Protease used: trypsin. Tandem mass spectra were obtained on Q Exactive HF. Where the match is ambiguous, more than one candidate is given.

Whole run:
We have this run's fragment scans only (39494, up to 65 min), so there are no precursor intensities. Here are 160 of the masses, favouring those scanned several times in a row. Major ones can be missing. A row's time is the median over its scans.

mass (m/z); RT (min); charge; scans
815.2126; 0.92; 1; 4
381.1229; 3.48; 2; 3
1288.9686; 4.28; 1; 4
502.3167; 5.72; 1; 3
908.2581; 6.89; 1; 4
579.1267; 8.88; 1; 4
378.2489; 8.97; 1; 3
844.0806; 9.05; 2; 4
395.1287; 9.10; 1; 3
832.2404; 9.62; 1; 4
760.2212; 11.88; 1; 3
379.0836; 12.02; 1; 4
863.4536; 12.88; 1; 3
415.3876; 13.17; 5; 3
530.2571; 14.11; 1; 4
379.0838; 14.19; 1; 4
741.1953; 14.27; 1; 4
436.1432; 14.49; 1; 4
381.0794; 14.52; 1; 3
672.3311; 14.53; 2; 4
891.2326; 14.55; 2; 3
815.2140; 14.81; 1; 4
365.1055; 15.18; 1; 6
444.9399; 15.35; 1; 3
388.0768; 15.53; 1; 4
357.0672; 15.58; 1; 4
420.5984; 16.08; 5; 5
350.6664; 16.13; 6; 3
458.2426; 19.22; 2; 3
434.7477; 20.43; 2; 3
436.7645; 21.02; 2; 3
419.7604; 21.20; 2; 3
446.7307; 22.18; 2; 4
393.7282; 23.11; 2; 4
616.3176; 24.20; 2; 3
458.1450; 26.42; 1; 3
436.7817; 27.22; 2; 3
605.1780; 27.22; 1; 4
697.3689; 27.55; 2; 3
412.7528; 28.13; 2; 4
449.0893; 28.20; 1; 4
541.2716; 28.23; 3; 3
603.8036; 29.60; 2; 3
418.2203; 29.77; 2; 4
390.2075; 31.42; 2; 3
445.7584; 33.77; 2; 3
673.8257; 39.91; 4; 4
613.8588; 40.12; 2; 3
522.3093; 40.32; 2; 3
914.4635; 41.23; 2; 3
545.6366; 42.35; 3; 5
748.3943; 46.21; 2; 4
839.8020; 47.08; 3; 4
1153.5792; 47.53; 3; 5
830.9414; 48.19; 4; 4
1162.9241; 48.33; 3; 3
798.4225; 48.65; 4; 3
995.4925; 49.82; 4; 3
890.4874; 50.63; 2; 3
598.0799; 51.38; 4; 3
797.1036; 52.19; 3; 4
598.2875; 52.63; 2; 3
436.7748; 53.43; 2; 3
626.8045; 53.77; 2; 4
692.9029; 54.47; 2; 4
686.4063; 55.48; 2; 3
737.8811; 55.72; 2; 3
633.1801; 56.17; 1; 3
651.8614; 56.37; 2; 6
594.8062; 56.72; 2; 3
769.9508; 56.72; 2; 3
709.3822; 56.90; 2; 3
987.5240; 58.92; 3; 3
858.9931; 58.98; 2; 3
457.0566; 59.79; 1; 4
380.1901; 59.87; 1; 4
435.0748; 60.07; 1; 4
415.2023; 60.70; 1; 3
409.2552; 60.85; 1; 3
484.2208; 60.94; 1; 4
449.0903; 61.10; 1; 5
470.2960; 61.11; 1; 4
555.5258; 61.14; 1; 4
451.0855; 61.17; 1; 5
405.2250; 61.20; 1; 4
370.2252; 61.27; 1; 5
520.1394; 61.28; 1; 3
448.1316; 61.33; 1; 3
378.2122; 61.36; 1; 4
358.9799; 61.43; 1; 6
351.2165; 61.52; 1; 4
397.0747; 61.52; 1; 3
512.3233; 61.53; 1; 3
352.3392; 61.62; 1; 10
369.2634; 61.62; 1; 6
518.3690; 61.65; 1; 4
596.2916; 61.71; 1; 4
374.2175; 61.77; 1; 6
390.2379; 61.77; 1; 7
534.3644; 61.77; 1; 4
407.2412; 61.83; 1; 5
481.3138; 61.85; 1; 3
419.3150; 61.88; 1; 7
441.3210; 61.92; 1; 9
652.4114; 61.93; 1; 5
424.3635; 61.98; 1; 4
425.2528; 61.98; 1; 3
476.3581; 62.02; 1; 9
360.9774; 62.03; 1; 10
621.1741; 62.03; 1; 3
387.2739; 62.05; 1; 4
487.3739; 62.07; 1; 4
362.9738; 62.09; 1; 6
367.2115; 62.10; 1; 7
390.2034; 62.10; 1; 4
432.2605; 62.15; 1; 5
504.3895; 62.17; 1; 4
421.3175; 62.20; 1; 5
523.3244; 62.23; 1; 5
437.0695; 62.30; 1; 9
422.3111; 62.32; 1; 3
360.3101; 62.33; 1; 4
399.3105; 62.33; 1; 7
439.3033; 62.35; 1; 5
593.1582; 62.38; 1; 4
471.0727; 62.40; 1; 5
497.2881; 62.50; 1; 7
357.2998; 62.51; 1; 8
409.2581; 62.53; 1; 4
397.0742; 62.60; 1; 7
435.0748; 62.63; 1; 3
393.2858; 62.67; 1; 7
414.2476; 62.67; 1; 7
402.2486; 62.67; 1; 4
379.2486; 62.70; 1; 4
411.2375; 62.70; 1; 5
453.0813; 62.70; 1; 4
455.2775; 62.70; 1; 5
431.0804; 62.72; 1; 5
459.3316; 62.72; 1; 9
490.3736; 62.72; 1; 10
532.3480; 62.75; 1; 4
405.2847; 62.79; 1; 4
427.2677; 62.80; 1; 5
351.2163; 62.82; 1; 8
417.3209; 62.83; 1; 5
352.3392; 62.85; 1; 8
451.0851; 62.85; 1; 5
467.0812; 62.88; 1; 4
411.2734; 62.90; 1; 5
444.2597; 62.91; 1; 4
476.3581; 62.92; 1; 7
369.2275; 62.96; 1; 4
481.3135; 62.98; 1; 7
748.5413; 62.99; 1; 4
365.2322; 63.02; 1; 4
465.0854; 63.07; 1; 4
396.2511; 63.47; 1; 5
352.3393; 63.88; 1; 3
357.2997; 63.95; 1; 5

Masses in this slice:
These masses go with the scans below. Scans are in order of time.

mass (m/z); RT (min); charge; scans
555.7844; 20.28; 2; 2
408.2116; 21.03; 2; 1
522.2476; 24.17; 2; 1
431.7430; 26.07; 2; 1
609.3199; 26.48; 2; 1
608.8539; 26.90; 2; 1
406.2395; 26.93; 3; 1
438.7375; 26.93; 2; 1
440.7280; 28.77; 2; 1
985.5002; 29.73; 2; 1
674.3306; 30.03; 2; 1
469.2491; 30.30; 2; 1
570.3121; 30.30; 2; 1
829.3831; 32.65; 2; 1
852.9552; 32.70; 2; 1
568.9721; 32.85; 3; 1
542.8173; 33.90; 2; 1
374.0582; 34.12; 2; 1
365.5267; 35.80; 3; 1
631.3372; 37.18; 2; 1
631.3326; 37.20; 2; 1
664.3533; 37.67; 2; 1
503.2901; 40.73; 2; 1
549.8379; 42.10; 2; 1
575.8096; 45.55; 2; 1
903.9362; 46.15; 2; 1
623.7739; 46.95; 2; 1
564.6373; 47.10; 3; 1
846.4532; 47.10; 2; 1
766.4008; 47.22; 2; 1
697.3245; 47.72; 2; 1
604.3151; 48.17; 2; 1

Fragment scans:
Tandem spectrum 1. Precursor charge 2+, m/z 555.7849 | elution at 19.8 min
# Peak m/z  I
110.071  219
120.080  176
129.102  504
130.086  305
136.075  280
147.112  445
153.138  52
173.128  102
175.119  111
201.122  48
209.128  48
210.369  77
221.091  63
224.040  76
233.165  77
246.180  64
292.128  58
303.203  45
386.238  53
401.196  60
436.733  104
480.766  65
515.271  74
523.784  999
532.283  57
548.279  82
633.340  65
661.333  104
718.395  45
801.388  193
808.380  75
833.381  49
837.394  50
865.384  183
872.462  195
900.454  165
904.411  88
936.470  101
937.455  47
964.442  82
Rank 1: FLRDEM(+15.99)GVK (99%)
Identified fragments: 523.784 [precursor-CH4SO(2+)], 129.102 [y1-H2O], 147.112 [y1], 130.086 [y1-NH3], 801.388 [b7-CH4SO], 865.384 [b7], 120.080 [immonium F], 900.454 [b8-CH4SO], 661.333 [b5], 964.442 [b8], 233.165 [a2], 808.380 [b6], 515.271 [b4-NH3], 246.180 [y2], 532.283 [b4], 386.238 [y4-CH4SO], 837.394 [a7], 833.381 [y7-NH3], 303.203 [y3]

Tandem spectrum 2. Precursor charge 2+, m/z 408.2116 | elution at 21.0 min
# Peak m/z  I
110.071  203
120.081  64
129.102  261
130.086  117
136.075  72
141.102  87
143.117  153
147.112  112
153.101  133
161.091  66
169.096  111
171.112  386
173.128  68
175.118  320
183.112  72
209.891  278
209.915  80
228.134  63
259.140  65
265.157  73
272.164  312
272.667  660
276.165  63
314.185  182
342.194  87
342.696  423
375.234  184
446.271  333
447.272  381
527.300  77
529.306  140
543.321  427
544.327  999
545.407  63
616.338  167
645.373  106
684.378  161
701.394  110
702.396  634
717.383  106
Rank 1: unassigned

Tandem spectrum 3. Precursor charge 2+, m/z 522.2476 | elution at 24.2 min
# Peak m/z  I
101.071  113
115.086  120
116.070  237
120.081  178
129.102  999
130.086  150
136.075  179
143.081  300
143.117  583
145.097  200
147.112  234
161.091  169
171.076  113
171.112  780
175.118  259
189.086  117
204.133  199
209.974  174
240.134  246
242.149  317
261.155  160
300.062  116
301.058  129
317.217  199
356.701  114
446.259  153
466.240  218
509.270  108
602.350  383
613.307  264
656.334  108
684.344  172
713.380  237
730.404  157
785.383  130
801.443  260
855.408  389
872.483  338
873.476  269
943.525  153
Rank 1: STGNAFYQR (99%)
Identified fragments: 855.408 [y7], 613.307 [y4], 175.118 [y1], 466.240 [y3], 136.075 [immonium Y], 120.081 [immonium F], 684.344 [y5], 161.091 [a2], 189.086 [b2], 171.076 [b2-H2O], 101.071 [immonium Q]
Probably co-isolated: VAAAQGVELGK (2+), giving 147.112 [y1], 171.112 [b2], 204.133 [y2], 242.149 [b3], 317.217 [y3], 446.259 [y4], 602.350 [y6], 730.404 [y7], 801.443 [y8], 872.483 [y9]

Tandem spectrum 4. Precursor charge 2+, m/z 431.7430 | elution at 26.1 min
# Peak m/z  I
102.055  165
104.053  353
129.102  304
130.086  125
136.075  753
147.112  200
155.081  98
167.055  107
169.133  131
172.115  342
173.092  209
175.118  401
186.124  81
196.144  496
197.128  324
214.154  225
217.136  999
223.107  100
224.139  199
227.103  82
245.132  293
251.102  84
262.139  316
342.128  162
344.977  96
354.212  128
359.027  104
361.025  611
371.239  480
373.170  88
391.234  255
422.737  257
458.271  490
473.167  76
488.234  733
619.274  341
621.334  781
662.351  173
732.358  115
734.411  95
Rank 1: QLYSPVR (99%)
Identified fragments: 621.334 [y5], 136.075 [immonium Y], 458.271 [y4], 371.239 [y3], 175.118 [y1], 422.737 [precursor-H2O(2+)], 214.154 [a2], 224.139 [b2-H2O], 354.212 [y3-NH3], 734.411 [y6]

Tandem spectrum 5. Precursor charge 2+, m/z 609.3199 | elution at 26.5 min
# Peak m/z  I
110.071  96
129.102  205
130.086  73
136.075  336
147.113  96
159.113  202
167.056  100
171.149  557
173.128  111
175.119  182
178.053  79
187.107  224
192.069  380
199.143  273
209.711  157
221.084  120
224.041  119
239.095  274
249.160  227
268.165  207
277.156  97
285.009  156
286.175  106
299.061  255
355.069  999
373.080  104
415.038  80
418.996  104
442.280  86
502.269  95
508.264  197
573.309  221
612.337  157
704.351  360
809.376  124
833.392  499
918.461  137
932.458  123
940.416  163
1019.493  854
Rank 1: VVSVEMAQQAR (99%)
Identified fragments: 1019.493 [y9], 171.149 [a2], 833.392 [y7], 704.351 [y6], 199.143 [b2], 573.309 [y5], 268.165 [b3-H2O], 175.119 [y1], 932.458 [y8], 286.175 [b3], 502.269 [y4]

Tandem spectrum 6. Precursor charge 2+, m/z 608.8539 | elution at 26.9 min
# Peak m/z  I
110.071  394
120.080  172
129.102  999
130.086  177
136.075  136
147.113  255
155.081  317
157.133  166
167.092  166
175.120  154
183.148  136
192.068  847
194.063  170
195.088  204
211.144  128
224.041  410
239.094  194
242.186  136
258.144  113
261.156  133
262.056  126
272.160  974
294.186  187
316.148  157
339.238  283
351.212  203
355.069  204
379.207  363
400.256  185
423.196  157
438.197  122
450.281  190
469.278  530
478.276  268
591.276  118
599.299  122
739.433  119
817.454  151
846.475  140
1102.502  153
Rank 1: AIGHVEPIKPGV (90%)
Identified fragments: 272.160 [y3], 110.071 [immonium H], 379.207 [b4], 339.238 [int. PIK], 478.276 [b5], 351.212 [a4], 450.281 [a5], 400.256 [y4], 157.133 [a2], 423.196 [int. GHVE], 817.454 [b8], 739.433 [y7]

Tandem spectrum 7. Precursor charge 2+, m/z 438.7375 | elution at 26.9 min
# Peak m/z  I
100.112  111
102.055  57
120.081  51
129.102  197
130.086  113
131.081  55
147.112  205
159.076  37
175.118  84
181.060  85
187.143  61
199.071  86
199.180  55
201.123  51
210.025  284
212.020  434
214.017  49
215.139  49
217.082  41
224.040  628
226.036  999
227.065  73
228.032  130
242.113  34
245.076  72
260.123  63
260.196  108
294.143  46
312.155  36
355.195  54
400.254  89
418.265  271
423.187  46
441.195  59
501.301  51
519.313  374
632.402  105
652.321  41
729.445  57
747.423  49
Rank 1: EDLTGTLK (99%)
Identified fragments: 519.313 [y5], 418.265 [y4], 147.112 [y1], 129.102 [y1-H2O], 130.086 [y1-NH3], 260.196 [y2], 632.402 [y6], 400.254 [y4-H2O], 227.065 [b2-H2O], 245.076 [b2], 260.123 [int. TGT], 441.195 [b4-H2O], 102.055 [a1], 501.301 [y5-H2O], 201.123 [y4-NH3(2+)], 747.423 [y7], 217.082 [a2], 242.113 [int. TGT-H2O]

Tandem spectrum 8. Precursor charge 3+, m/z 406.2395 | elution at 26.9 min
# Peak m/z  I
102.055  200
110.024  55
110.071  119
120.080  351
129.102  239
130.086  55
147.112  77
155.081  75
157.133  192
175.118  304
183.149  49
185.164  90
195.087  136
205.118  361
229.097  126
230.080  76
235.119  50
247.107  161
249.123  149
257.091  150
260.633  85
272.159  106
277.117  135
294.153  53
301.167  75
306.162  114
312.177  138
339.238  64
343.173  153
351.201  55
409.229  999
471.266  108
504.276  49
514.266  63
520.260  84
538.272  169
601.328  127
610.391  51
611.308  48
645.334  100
Rank 1: AIGHVEPIKPGV (90%)
Identified fragments: 409.229 [b8(2+)], 102.055 [immonium E], 157.133 [a2], 110.071 [immonium H], 272.159 [y3], 339.238 [int. PIK], 610.391 [y6]

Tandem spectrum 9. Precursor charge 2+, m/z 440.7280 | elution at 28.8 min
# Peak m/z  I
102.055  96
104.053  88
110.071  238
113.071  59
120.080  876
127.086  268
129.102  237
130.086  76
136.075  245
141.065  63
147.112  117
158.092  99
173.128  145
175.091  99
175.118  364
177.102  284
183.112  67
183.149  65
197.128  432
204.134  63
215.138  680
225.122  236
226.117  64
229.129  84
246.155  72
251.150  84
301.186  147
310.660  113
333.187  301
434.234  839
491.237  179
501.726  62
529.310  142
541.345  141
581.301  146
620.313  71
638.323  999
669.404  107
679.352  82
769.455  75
Rank 1: ELGFTSAR (99%)
Identified fragments: 638.323 [y6], 120.080 [immonium F], 434.234 [y4], 215.138 [a2], 175.118 [y1], 333.187 [y3], 225.122 [b2-H2O], 581.301 [y5], 310.660 [y6-H2O(2+)], 158.092 [y1-NH3], 102.055 [a1], 229.129 [y2-NH3], 246.155 [y2], 620.313 [y6-H2O]

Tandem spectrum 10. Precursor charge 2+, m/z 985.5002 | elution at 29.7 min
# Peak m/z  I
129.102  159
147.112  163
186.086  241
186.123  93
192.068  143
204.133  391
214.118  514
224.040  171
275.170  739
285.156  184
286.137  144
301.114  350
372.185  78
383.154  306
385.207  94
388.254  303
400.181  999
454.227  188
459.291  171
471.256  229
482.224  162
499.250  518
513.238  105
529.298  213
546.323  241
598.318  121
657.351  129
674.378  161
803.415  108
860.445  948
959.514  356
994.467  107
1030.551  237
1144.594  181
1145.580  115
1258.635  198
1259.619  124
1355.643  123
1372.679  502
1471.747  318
Rank 1: VNADVVNNNAVGEQSAIAGK (99%)
Identified fragments: 400.181 [b4], 860.445 [y9], 275.170 [y3], 499.250 [b5], 214.118 [b2], 1372.679 [y14], 204.133 [y2], 959.514 [y10], 301.114 [int. NAD], 1471.747 [y15], 383.154 [b4-NH3], 388.254 [y4], 546.323 [y6], 186.086 [int. NA], 1030.551 [y11], 471.256 [y10-H2O(2+)], 529.298 [y6-NH3], 1258.635 [y13], 285.156 [b3], 1144.594 [y12], 459.291 [y5], 147.112 [y1], 482.224 [b5-NH3], 674.378 [y7], 129.102 [y1-H2O], 286.137 [int. ADV], 657.351 [y7-NH3], 1355.643 [y14-NH3], 598.318 [b6], 385.207 [int. ADVV], 186.123 [a2], 372.185 [a4]

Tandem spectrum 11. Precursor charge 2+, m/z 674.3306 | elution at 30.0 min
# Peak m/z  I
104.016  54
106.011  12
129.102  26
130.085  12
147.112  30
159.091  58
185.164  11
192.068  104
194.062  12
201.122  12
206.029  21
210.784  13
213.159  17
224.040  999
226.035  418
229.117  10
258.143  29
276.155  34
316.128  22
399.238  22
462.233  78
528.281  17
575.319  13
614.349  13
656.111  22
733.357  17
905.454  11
Rank 1: VEDVATPEGFQR (55%)
Identified fragments: 733.357 [y6], 201.122 [a2], 905.454 [y8], 229.117 [b2]

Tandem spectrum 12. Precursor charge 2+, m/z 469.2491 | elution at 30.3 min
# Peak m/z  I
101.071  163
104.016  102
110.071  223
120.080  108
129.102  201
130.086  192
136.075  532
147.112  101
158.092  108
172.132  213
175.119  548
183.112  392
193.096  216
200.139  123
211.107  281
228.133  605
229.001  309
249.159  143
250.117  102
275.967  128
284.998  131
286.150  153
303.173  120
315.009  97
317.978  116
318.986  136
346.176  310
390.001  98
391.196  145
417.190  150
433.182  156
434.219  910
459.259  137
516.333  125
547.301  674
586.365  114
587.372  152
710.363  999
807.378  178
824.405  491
Rank 1: LNYIMQR (99%)
Identified fragments: 710.363 [y5], 434.219 [y3], 547.301 [y4], 228.133 [b2], 175.119 [y1], 136.075 [immonium Y], 824.405 [y6], 211.107 [b2-NH3], 807.378 [y6-NH3], 101.071 [immonium Q], 286.150 [y2-NH3], 417.190 [y3-NH3], 391.196 [b3], 200.139 [a2], 303.173 [y2], 158.092 [y1-NH3]

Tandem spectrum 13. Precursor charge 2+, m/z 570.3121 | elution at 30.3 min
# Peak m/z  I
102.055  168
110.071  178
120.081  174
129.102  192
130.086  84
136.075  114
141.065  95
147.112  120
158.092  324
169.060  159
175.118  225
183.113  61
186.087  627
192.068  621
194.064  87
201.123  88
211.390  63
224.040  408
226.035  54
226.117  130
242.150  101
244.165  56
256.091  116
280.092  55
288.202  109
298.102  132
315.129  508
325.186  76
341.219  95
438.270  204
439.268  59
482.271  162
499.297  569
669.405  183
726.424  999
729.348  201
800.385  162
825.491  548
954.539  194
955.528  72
Rank 1: NAEVGGIPINR (98%)
Identified fragments: 726.424 [y7], 186.087 [b2], 499.297 [y4], 825.491 [y8], 315.129 [b3], 158.092 [a2], 175.118 [y1], 438.270 [int. IPIN], 954.539 [y9], 669.405 [y6], 102.055 [immonium E], 482.271 [y4-NH3], 169.060 [b2-NH3], 298.102 [b3-NH3], 325.186 [int. PIN]

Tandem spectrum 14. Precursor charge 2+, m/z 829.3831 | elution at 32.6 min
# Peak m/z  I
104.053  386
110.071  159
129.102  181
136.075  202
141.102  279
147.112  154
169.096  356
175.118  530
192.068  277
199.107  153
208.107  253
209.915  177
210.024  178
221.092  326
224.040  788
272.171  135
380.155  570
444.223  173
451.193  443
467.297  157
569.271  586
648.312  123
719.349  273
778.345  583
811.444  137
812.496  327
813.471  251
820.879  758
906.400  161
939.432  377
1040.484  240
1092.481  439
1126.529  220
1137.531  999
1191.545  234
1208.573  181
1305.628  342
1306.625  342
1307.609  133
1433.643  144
Rank 1: YGMPAPTGYAC[+71.0371]TTPR as its M+1 isotope (90%)
Identified fragments: 1137.531 [y10], 569.271 [y10(2+)], 175.118 [y1], 104.053 [immonium M], 939.432 [y8], 1306.625 [y12 iso1], 1305.628 [y12], 221.092 [b2], 719.349 [y6], 1040.484 [y9], 1191.545 [y11-NH3], 136.075 [immonium Y], 1208.573 [y11], 272.171 [y2], 648.312 [y5]

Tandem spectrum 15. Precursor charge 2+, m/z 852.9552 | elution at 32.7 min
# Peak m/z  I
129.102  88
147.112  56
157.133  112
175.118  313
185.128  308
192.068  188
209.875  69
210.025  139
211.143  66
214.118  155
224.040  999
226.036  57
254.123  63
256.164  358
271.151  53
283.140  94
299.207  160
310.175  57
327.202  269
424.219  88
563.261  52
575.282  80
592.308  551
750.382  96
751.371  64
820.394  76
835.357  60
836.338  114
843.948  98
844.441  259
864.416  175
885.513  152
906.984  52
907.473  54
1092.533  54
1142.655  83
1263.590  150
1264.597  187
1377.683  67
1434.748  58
Rank 1: NRYEASVPTVVGAVSR (90%)
Identified fragments: 175.118 [y1], 844.441 [precursor-NH3(2+)], 885.513 [y9], 843.948 [precursor-H2O(2+)], 1142.655 [y12], 820.394 [b7], 254.123 [b2-NH3], 1434.748 [y14], 271.151 [b2], 563.261 [b4]

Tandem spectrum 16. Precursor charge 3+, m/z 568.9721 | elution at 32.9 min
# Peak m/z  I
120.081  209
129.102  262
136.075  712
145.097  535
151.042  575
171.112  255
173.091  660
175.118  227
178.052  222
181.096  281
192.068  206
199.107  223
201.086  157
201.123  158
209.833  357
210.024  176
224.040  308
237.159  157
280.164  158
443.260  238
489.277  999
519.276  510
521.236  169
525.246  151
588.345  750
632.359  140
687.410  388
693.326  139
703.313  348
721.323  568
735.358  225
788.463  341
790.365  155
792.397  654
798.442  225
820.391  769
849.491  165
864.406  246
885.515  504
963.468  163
The same neutral mass as scan 15, at another charge and at about the same time. Recurring here: that scan's b7, y1 and y9.
Rank 1: NRYEASVPTVVGAVSR (90%)
Identified fragments: 489.277 [y5], 820.391 [b7], 588.345 [y6], 136.075 [immonium Y], 173.091 [int. EA-CO], 792.397 [a7], 721.323 [b6], 885.515 [y9], 687.410 [y7], 703.313 [b6-H2O], 788.463 [y8], 181.096 [int. PT-H2O], 171.112 [int. AV], 443.260 [y9(2+)], 175.118 [y1], 199.107 [int. PT], 201.123 [int. TV], 201.086 [int. EA], 693.326 [a6]

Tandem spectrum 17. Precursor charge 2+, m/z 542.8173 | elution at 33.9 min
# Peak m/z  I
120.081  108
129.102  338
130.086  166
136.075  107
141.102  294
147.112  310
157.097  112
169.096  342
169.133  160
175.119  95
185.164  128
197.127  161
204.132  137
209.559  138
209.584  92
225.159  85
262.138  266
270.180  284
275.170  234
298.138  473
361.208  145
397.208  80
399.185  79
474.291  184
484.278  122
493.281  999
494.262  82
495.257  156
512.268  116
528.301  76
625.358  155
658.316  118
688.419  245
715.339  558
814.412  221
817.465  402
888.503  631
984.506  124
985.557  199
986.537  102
Rank 1: VPAETLLVDK (99%)
Identified fragments: 493.281 [y9(2+)], 888.503 [y8], 298.138 [int. PAE], 817.465 [y7], 169.096 [int. PA], 129.102 [y1-H2O], 147.112 [y1], 141.102 [int. PA-CO], 262.138 [y2], 688.419 [y6], 985.557 [y9], 474.291 [y4], 130.086 [y1-NH3], 197.127 [b2], 169.133 [a2], 625.358 [int. PAETLL], 361.208 [y3], 484.278 [y9-H2O(2+)], 512.268 [int. PAETL], 397.208 [b4], 399.185 [int. PAET]

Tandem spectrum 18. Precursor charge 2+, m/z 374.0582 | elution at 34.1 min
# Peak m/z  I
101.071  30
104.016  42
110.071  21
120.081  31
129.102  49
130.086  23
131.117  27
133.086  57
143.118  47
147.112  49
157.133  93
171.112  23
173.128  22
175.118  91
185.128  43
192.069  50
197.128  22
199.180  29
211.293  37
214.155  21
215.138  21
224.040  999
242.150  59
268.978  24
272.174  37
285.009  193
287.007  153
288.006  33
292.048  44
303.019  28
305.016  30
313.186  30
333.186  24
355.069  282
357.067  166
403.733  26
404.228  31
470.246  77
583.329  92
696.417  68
Rank 1: unidentified

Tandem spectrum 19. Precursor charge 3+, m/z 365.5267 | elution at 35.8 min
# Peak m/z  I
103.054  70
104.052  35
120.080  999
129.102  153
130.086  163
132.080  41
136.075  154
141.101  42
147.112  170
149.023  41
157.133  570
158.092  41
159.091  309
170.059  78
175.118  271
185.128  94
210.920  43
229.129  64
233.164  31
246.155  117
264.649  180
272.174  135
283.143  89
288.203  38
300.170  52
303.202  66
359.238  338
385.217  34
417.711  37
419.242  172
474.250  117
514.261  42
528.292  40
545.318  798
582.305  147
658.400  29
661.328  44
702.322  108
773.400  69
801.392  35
Relative to scan 1, this peptide measures about 16.00 Da lighter. Recurring here: scan 1's b5, y1 and y3.
Rank 1: FLRDEMGVK (99%)
Identified fragments: 120.080 [immonium F], 147.112 [y1], 130.086 [y1-NH3], 129.102 [y1-H2O], 474.250 [y8(2+)], 303.202 [y3], 661.328 [b5], 514.261 [int. LRDE], 417.711 [y7(2+)], 104.052 [immonium M], 385.217 [int. LRD], 233.164 [a2]

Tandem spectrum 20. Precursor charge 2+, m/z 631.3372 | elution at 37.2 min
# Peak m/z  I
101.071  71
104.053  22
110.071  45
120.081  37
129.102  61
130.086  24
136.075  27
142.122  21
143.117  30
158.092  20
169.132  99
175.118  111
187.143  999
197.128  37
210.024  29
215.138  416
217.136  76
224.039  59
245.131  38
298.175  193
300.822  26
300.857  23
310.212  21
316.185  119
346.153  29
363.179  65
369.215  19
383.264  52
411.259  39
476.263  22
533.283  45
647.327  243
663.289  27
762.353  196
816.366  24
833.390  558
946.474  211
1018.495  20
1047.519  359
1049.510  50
Rank 1: TLTIADNGIGMR (90%)
Identified fragments: 187.143 [a2], 833.390 [y8], 215.138 [b2], 1047.519 [y10], 647.327 [y6], 946.474 [y9], 762.353 [y7], 298.175 [b3-H2O], 316.185 [b3], 175.118 [y1], 363.179 [y3], 533.283 [y5], 411.259 [b4-H2O], 197.128 [b2-H2O], 346.153 [y3-NH3], 816.366 [y8-NH3], 104.053 [immonium M], 476.263 [y4], 158.092 [y1-NH3]

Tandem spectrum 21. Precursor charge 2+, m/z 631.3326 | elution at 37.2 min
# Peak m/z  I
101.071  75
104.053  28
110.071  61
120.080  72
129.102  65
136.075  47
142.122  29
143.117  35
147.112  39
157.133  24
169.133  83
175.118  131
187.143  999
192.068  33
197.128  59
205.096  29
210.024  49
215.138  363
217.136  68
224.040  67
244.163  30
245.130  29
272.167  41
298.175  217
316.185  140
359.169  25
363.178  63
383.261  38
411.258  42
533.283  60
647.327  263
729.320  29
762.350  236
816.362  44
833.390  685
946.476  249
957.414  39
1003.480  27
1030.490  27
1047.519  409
The same precursor as scan 20 and at about the same time. Shared peaks include that scan's y1, y3, y5, y6, y7, y8, y9 and y10.
Rank 1: TLTIADNGIGMR (99%)
Identified fragments: 187.143 [a2], 833.390 [y8], 1047.519 [y10], 215.138 [b2], 647.327 [y6], 946.476 [y9], 762.350 [y7], 298.175 [b3-H2O], 316.185 [b3], 175.118 [y1], 363.178 [y3], 533.283 [y5], 197.128 [b2-H2O], 816.362 [y8-NH3], 411.258 [b4-H2O], 104.053 [immonium M], 1030.490 [y10-NH3]

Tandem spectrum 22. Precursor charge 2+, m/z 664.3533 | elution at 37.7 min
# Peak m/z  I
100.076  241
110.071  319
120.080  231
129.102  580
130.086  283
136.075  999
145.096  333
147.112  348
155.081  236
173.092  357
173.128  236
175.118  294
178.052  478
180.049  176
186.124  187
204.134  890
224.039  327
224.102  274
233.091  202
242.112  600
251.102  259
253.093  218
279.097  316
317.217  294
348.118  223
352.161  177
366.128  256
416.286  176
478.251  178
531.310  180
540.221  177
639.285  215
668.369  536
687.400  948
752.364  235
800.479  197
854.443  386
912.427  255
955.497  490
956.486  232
Rank 1: ATSLTWHDVIGK (99%)
Identified fragments: 204.134 [y2], 242.112 [b3-H2O], 129.102 [y1-H2O], 668.369 [y6], 955.497 [y8], 854.443 [y7], 173.092 [b2], 147.112 [y1], 145.096 [a2], 110.071 [immonium H], 317.217 [y3], 130.086 [y1-NH3], 155.081 [b2-H2O], 253.093 [int. HD], 186.124 [y2-H2O], 531.310 [y5], 478.251 [y8(2+)], 352.161 [int. HDV], 540.221 [int. TWHD], 416.286 [y4]

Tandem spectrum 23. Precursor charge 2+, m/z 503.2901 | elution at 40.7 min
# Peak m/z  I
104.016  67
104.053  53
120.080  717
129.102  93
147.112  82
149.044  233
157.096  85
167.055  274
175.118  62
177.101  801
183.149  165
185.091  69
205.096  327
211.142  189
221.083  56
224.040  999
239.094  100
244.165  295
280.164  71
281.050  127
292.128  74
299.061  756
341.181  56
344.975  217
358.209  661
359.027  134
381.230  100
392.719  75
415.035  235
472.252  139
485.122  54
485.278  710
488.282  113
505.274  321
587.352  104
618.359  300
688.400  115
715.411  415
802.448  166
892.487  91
Rank 1: LGFTVAIER (90%)
Identified fragments: 120.080 [immonium F], 688.400 [y6], 488.282 [y4], 587.352 [y5], 892.487 [y8], 175.118 [y1]

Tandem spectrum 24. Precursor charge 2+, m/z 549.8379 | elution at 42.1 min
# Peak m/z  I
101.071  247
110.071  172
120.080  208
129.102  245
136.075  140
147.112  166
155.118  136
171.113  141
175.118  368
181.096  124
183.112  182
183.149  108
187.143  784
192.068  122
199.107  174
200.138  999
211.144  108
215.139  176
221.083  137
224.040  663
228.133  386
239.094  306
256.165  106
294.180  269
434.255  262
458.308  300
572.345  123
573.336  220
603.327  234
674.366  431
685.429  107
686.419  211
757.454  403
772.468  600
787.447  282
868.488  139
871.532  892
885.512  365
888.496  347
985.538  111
Rank 1: NIVSLNLAVR (90%)
Identified fragments: 200.138 [a2], 871.532 [y8], 772.468 [y7], 228.133 [b2], 175.118 [y1], 458.308 [y4], 572.345 [y5], 685.429 [y6]

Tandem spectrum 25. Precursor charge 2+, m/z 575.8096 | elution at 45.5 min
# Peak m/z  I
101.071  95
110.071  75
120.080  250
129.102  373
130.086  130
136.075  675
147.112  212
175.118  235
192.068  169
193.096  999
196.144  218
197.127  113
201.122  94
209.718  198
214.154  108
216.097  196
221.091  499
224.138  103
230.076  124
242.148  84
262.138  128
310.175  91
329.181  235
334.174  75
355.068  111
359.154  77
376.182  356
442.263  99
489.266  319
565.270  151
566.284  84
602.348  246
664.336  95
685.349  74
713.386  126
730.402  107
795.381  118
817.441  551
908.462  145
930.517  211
Rank 1: GYLSQLLNDK (99%)
Identified fragments: 193.096 [a2], 136.075 [immonium Y], 817.441 [y7], 221.091 [b2], 129.102 [y1-H2O], 376.182 [y3], 489.266 [y4], 602.348 [y5], 329.181 [int. LSQ], 147.112 [y1], 930.517 [y8], 216.097 [int. SQ], 130.086 [y1-NH3], 262.138 [y2], 713.386 [y6-NH3], 230.076 [int. ND], 214.154 [int. QL-CO], 730.402 [y6], 442.263 [int. LSQL], 101.071 [immonium Q], 201.122 [int. LS], 242.148 [int. QL], 359.154 [y3-NH3], 334.174 [b3]

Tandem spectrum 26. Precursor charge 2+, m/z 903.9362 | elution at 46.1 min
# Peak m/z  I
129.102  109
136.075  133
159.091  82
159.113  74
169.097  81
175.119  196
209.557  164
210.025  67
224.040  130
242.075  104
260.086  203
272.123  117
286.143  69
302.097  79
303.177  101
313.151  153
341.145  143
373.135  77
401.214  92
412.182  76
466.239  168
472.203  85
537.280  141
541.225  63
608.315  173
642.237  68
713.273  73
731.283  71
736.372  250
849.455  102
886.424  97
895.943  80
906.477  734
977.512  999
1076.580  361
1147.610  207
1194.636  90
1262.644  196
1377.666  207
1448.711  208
Rank 1: GDSVADDAVAGLQAAYQR (99%)
Identified fragments: 977.512 [y9], 906.477 [y8], 1076.580 [y10], 736.372 [y6], 1448.711 [y14], 1377.666 [y13], 1147.610 [y11], 260.086 [b3], 175.119 [y1], 1262.644 [y12], 608.315 [y5], 466.239 [y3], 341.145 [b4-H2O], 537.280 [y4], 136.075 [immonium Y], 242.075 [b3-H2O], 849.455 [y7], 303.177 [y2], 302.097 [int. ADD], 373.135 [int. ADDA], 412.182 [b5-H2O], 713.273 [b8-H2O], 731.283 [b8], 642.237 [b7-H2O]

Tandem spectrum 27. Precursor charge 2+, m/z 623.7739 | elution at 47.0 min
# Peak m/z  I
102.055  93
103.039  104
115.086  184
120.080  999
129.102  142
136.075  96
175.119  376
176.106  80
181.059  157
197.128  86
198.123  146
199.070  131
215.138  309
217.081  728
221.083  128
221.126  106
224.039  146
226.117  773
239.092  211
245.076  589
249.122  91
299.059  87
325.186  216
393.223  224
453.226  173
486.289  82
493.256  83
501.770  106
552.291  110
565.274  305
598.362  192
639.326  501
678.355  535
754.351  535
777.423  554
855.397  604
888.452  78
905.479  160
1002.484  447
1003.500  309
Rank 1: DEFTDSVFMR (99%)
Identified fragments: 120.080 [immonium F], 217.081 [a2], 855.397 [y7], 245.076 [b2], 754.351 [y6], 639.326 [y5], 175.119 [y1], 453.226 [y3], 552.291 [y4], 221.126 [int. FT-CO], 102.055 [immonium E], 249.122 [int. FT]

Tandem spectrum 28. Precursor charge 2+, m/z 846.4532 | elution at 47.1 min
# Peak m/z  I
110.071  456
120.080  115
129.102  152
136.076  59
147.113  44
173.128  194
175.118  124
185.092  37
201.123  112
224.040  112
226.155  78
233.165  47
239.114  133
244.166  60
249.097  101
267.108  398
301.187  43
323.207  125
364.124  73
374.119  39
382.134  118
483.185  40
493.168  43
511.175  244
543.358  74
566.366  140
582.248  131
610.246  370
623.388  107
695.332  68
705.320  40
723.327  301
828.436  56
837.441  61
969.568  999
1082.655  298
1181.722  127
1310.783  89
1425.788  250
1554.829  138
Rank 1: HEDEVIPLSEALLAR (99%)
Identified fragments: 969.568 [y9], 110.071 [immonium H], 267.108 [b2], 610.246 [b5], 723.327 [b6], 1082.655 [y10], 1425.788 [y13], 511.175 [b4], 173.128 [int. LS-CO], 1554.829 [y14], 239.114 [a2], 582.248 [a5], 1181.722 [y11], 175.118 [y1], 382.134 [b3], 201.123 [int. LS], 249.097 [b2-H2O], 543.358 [y5], 364.124 [b3-H2O], 695.332 [a6], 837.441 [precursor-H2O(2+)], 493.168 [b4-H2O], 705.320 [b6-H2O], 483.185 [a4], 374.119 [int. EDE]

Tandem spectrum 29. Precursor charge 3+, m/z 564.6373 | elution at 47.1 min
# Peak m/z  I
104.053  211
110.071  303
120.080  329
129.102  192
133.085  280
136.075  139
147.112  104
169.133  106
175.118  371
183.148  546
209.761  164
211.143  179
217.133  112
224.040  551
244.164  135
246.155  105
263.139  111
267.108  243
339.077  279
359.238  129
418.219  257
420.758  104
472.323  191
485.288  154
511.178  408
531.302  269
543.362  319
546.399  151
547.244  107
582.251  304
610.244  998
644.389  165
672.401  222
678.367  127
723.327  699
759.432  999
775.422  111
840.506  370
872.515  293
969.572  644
The same neutral mass as scan 28, at another charge and at about the same time. Shared peaks include scan 28's b2, b4, b5, b6, y1, y5 and y9.
Rank 1: HEDEVIPLSEALLAR (99%)
Identified fragments: 759.432 [y7], 610.244 [b5], 723.327 [b6], 969.572 [y9], 183.148 [int. IP-CO], 511.178 [b4], 175.118 [y1], 543.362 [y5], 582.251 [a5], 110.071 [immonium H], 872.515 [y8], 267.108 [b2], 672.401 [y6], 472.323 [y4], 211.143 [int. IP], 485.288 [y9(2+)], 359.238 [y3], 246.155 [y2]

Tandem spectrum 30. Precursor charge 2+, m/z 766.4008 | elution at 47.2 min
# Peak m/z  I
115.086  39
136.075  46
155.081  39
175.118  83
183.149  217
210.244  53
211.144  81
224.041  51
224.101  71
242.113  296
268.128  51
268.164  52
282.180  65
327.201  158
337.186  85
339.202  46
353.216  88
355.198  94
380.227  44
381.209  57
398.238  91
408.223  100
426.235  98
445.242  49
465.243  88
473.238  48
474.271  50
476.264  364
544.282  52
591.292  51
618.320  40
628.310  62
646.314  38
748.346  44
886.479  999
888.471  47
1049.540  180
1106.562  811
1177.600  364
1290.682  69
Rank 1: SGPLAGYPVVDMGIR (99%)
Identified fragments: 886.479 [y8], 1106.562 [y10], 1177.600 [y11], 476.264 [y4], 242.113 [b3], 183.149 [int. PL-CO], 1049.540 [y9], 327.201 [a4], 408.223 [b5-H2O], 426.235 [b5], 355.198 [b4], 398.238 [a5], 465.243 [b6-H2O], 337.186 [b4-H2O], 175.118 [y1], 211.144 [int. PL], 224.101 [b3-H2O], 1290.682 [y12], 282.180 [int. PLA], 628.310 [b7-H2O], 268.164 [int. GPL], 591.292 [y5], 339.202 [int. GPLA], 136.075 [immonium Y], 618.320 [a7], 155.081 [int. GP], 646.314 [b7]

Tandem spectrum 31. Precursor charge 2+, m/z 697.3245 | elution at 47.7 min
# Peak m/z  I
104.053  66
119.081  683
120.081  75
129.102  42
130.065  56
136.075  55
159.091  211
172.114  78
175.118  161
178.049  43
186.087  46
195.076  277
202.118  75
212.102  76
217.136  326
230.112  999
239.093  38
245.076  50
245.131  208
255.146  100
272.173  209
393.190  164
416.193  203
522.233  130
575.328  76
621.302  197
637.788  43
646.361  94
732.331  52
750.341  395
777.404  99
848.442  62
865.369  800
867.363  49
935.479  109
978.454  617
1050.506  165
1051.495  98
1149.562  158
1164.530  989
Rank 1: TQWLDEVESMR (99%)
Identified fragments: 230.112 [b2], 1164.530 [y9], 865.369 [y7], 978.454 [y8], 750.341 [y6], 159.091 [immonium W], 416.193 [b3], 621.302 [y5], 393.190 [y3], 175.118 [y1], 522.233 [y4], 212.102 [b2-H2O], 202.118 [a2], 104.053 [immonium M], 732.331 [y6-H2O], 245.076 [int. DE], 637.788 [y10-H2O(2+)]
Probably co-isolated: MLVDSAMAFGVPR (2+), giving 245.131 [b2], 272.173 [y2], 575.328 [y5], 646.361 [y6], 777.404 [y7], 848.442 [y8], 935.479 [y9], 1050.506 [y10], 1149.562 [y11]

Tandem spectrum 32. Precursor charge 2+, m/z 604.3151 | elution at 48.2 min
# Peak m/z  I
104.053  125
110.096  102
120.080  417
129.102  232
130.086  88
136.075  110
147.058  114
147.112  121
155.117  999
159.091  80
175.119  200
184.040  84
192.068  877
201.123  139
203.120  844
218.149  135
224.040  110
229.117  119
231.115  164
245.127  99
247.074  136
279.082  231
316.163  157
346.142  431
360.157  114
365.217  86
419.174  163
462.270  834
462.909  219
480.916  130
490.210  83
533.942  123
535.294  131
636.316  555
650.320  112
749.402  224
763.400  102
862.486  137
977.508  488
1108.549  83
Rank 1: VMDLIC[+71.0371]PFAK (90%)
Identified fragments: 203.120 [a2], 462.270 [y4], 636.316 [y5], 977.508 [y8], 346.142 [b3], 120.080 [immonium F], 129.102 [y1-H2O], 749.402 [y6], 231.115 [b2], 419.174 [int. C[+71.0371]PF], 316.163 [int. PFA], 201.123 [y2-NH3], 862.486 [y7], 247.074 [int. MD], 218.149 [y2], 104.053 [immonium M], 147.112 [y1], 229.117 [int. DL], 360.157 [int. MDL], 245.127 [int. PF], 130.086 [y1-NH3], 365.217 [y3], 1108.549 [y9], 490.210 [int. C[+71.0371]PFA]

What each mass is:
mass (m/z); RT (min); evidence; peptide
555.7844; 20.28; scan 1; FLRDEM(+15.99)GVK
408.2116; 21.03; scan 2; no label
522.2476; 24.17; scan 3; STGNAFYQR
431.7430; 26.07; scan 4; QLYSPVR
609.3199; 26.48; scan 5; VVSVEMAQQAR
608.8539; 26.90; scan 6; AIGHVEPIKPGV
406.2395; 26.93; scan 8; AIGHVEPIKPGV
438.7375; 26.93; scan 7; EDLTGTLK
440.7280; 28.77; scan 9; ELGFTSAR
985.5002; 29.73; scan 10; VNADVVNNNAVGEQSAIAGK
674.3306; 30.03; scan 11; VEDVATPEGFQR (uncertain)
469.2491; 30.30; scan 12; LNYIMQR
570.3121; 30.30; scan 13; NAEVGGIPINR
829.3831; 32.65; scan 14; YGMPAPTGYAC[+71.0371]TTPR as its M+1 isotope
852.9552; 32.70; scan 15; NRYEASVPTVVGAVSR
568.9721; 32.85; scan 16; NRYEASVPTVVGAVSR
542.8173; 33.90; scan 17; VPAETLLVDK
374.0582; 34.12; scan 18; no label
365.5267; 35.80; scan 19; FLRDEMGVK
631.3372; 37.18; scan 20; TLTIADNGIGMR
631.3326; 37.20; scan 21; TLTIADNGIGMR
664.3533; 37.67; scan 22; ATSLTWHDVIGK
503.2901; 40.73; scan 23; LGFTVAIER
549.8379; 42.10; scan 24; NIVSLNLAVR
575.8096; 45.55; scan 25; GYLSQLLNDK
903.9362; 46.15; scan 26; GDSVADDAVAGLQAAYQR
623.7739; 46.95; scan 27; DEFTDSVFMR
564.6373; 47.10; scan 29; HEDEVIPLSEALLAR
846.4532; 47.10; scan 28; HEDEVIPLSEALLAR
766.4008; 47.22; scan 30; SGPLAGYPVVDMGIR
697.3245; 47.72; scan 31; TQWLDEVESMR
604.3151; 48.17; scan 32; VMDLIC[+71.0371]PFAK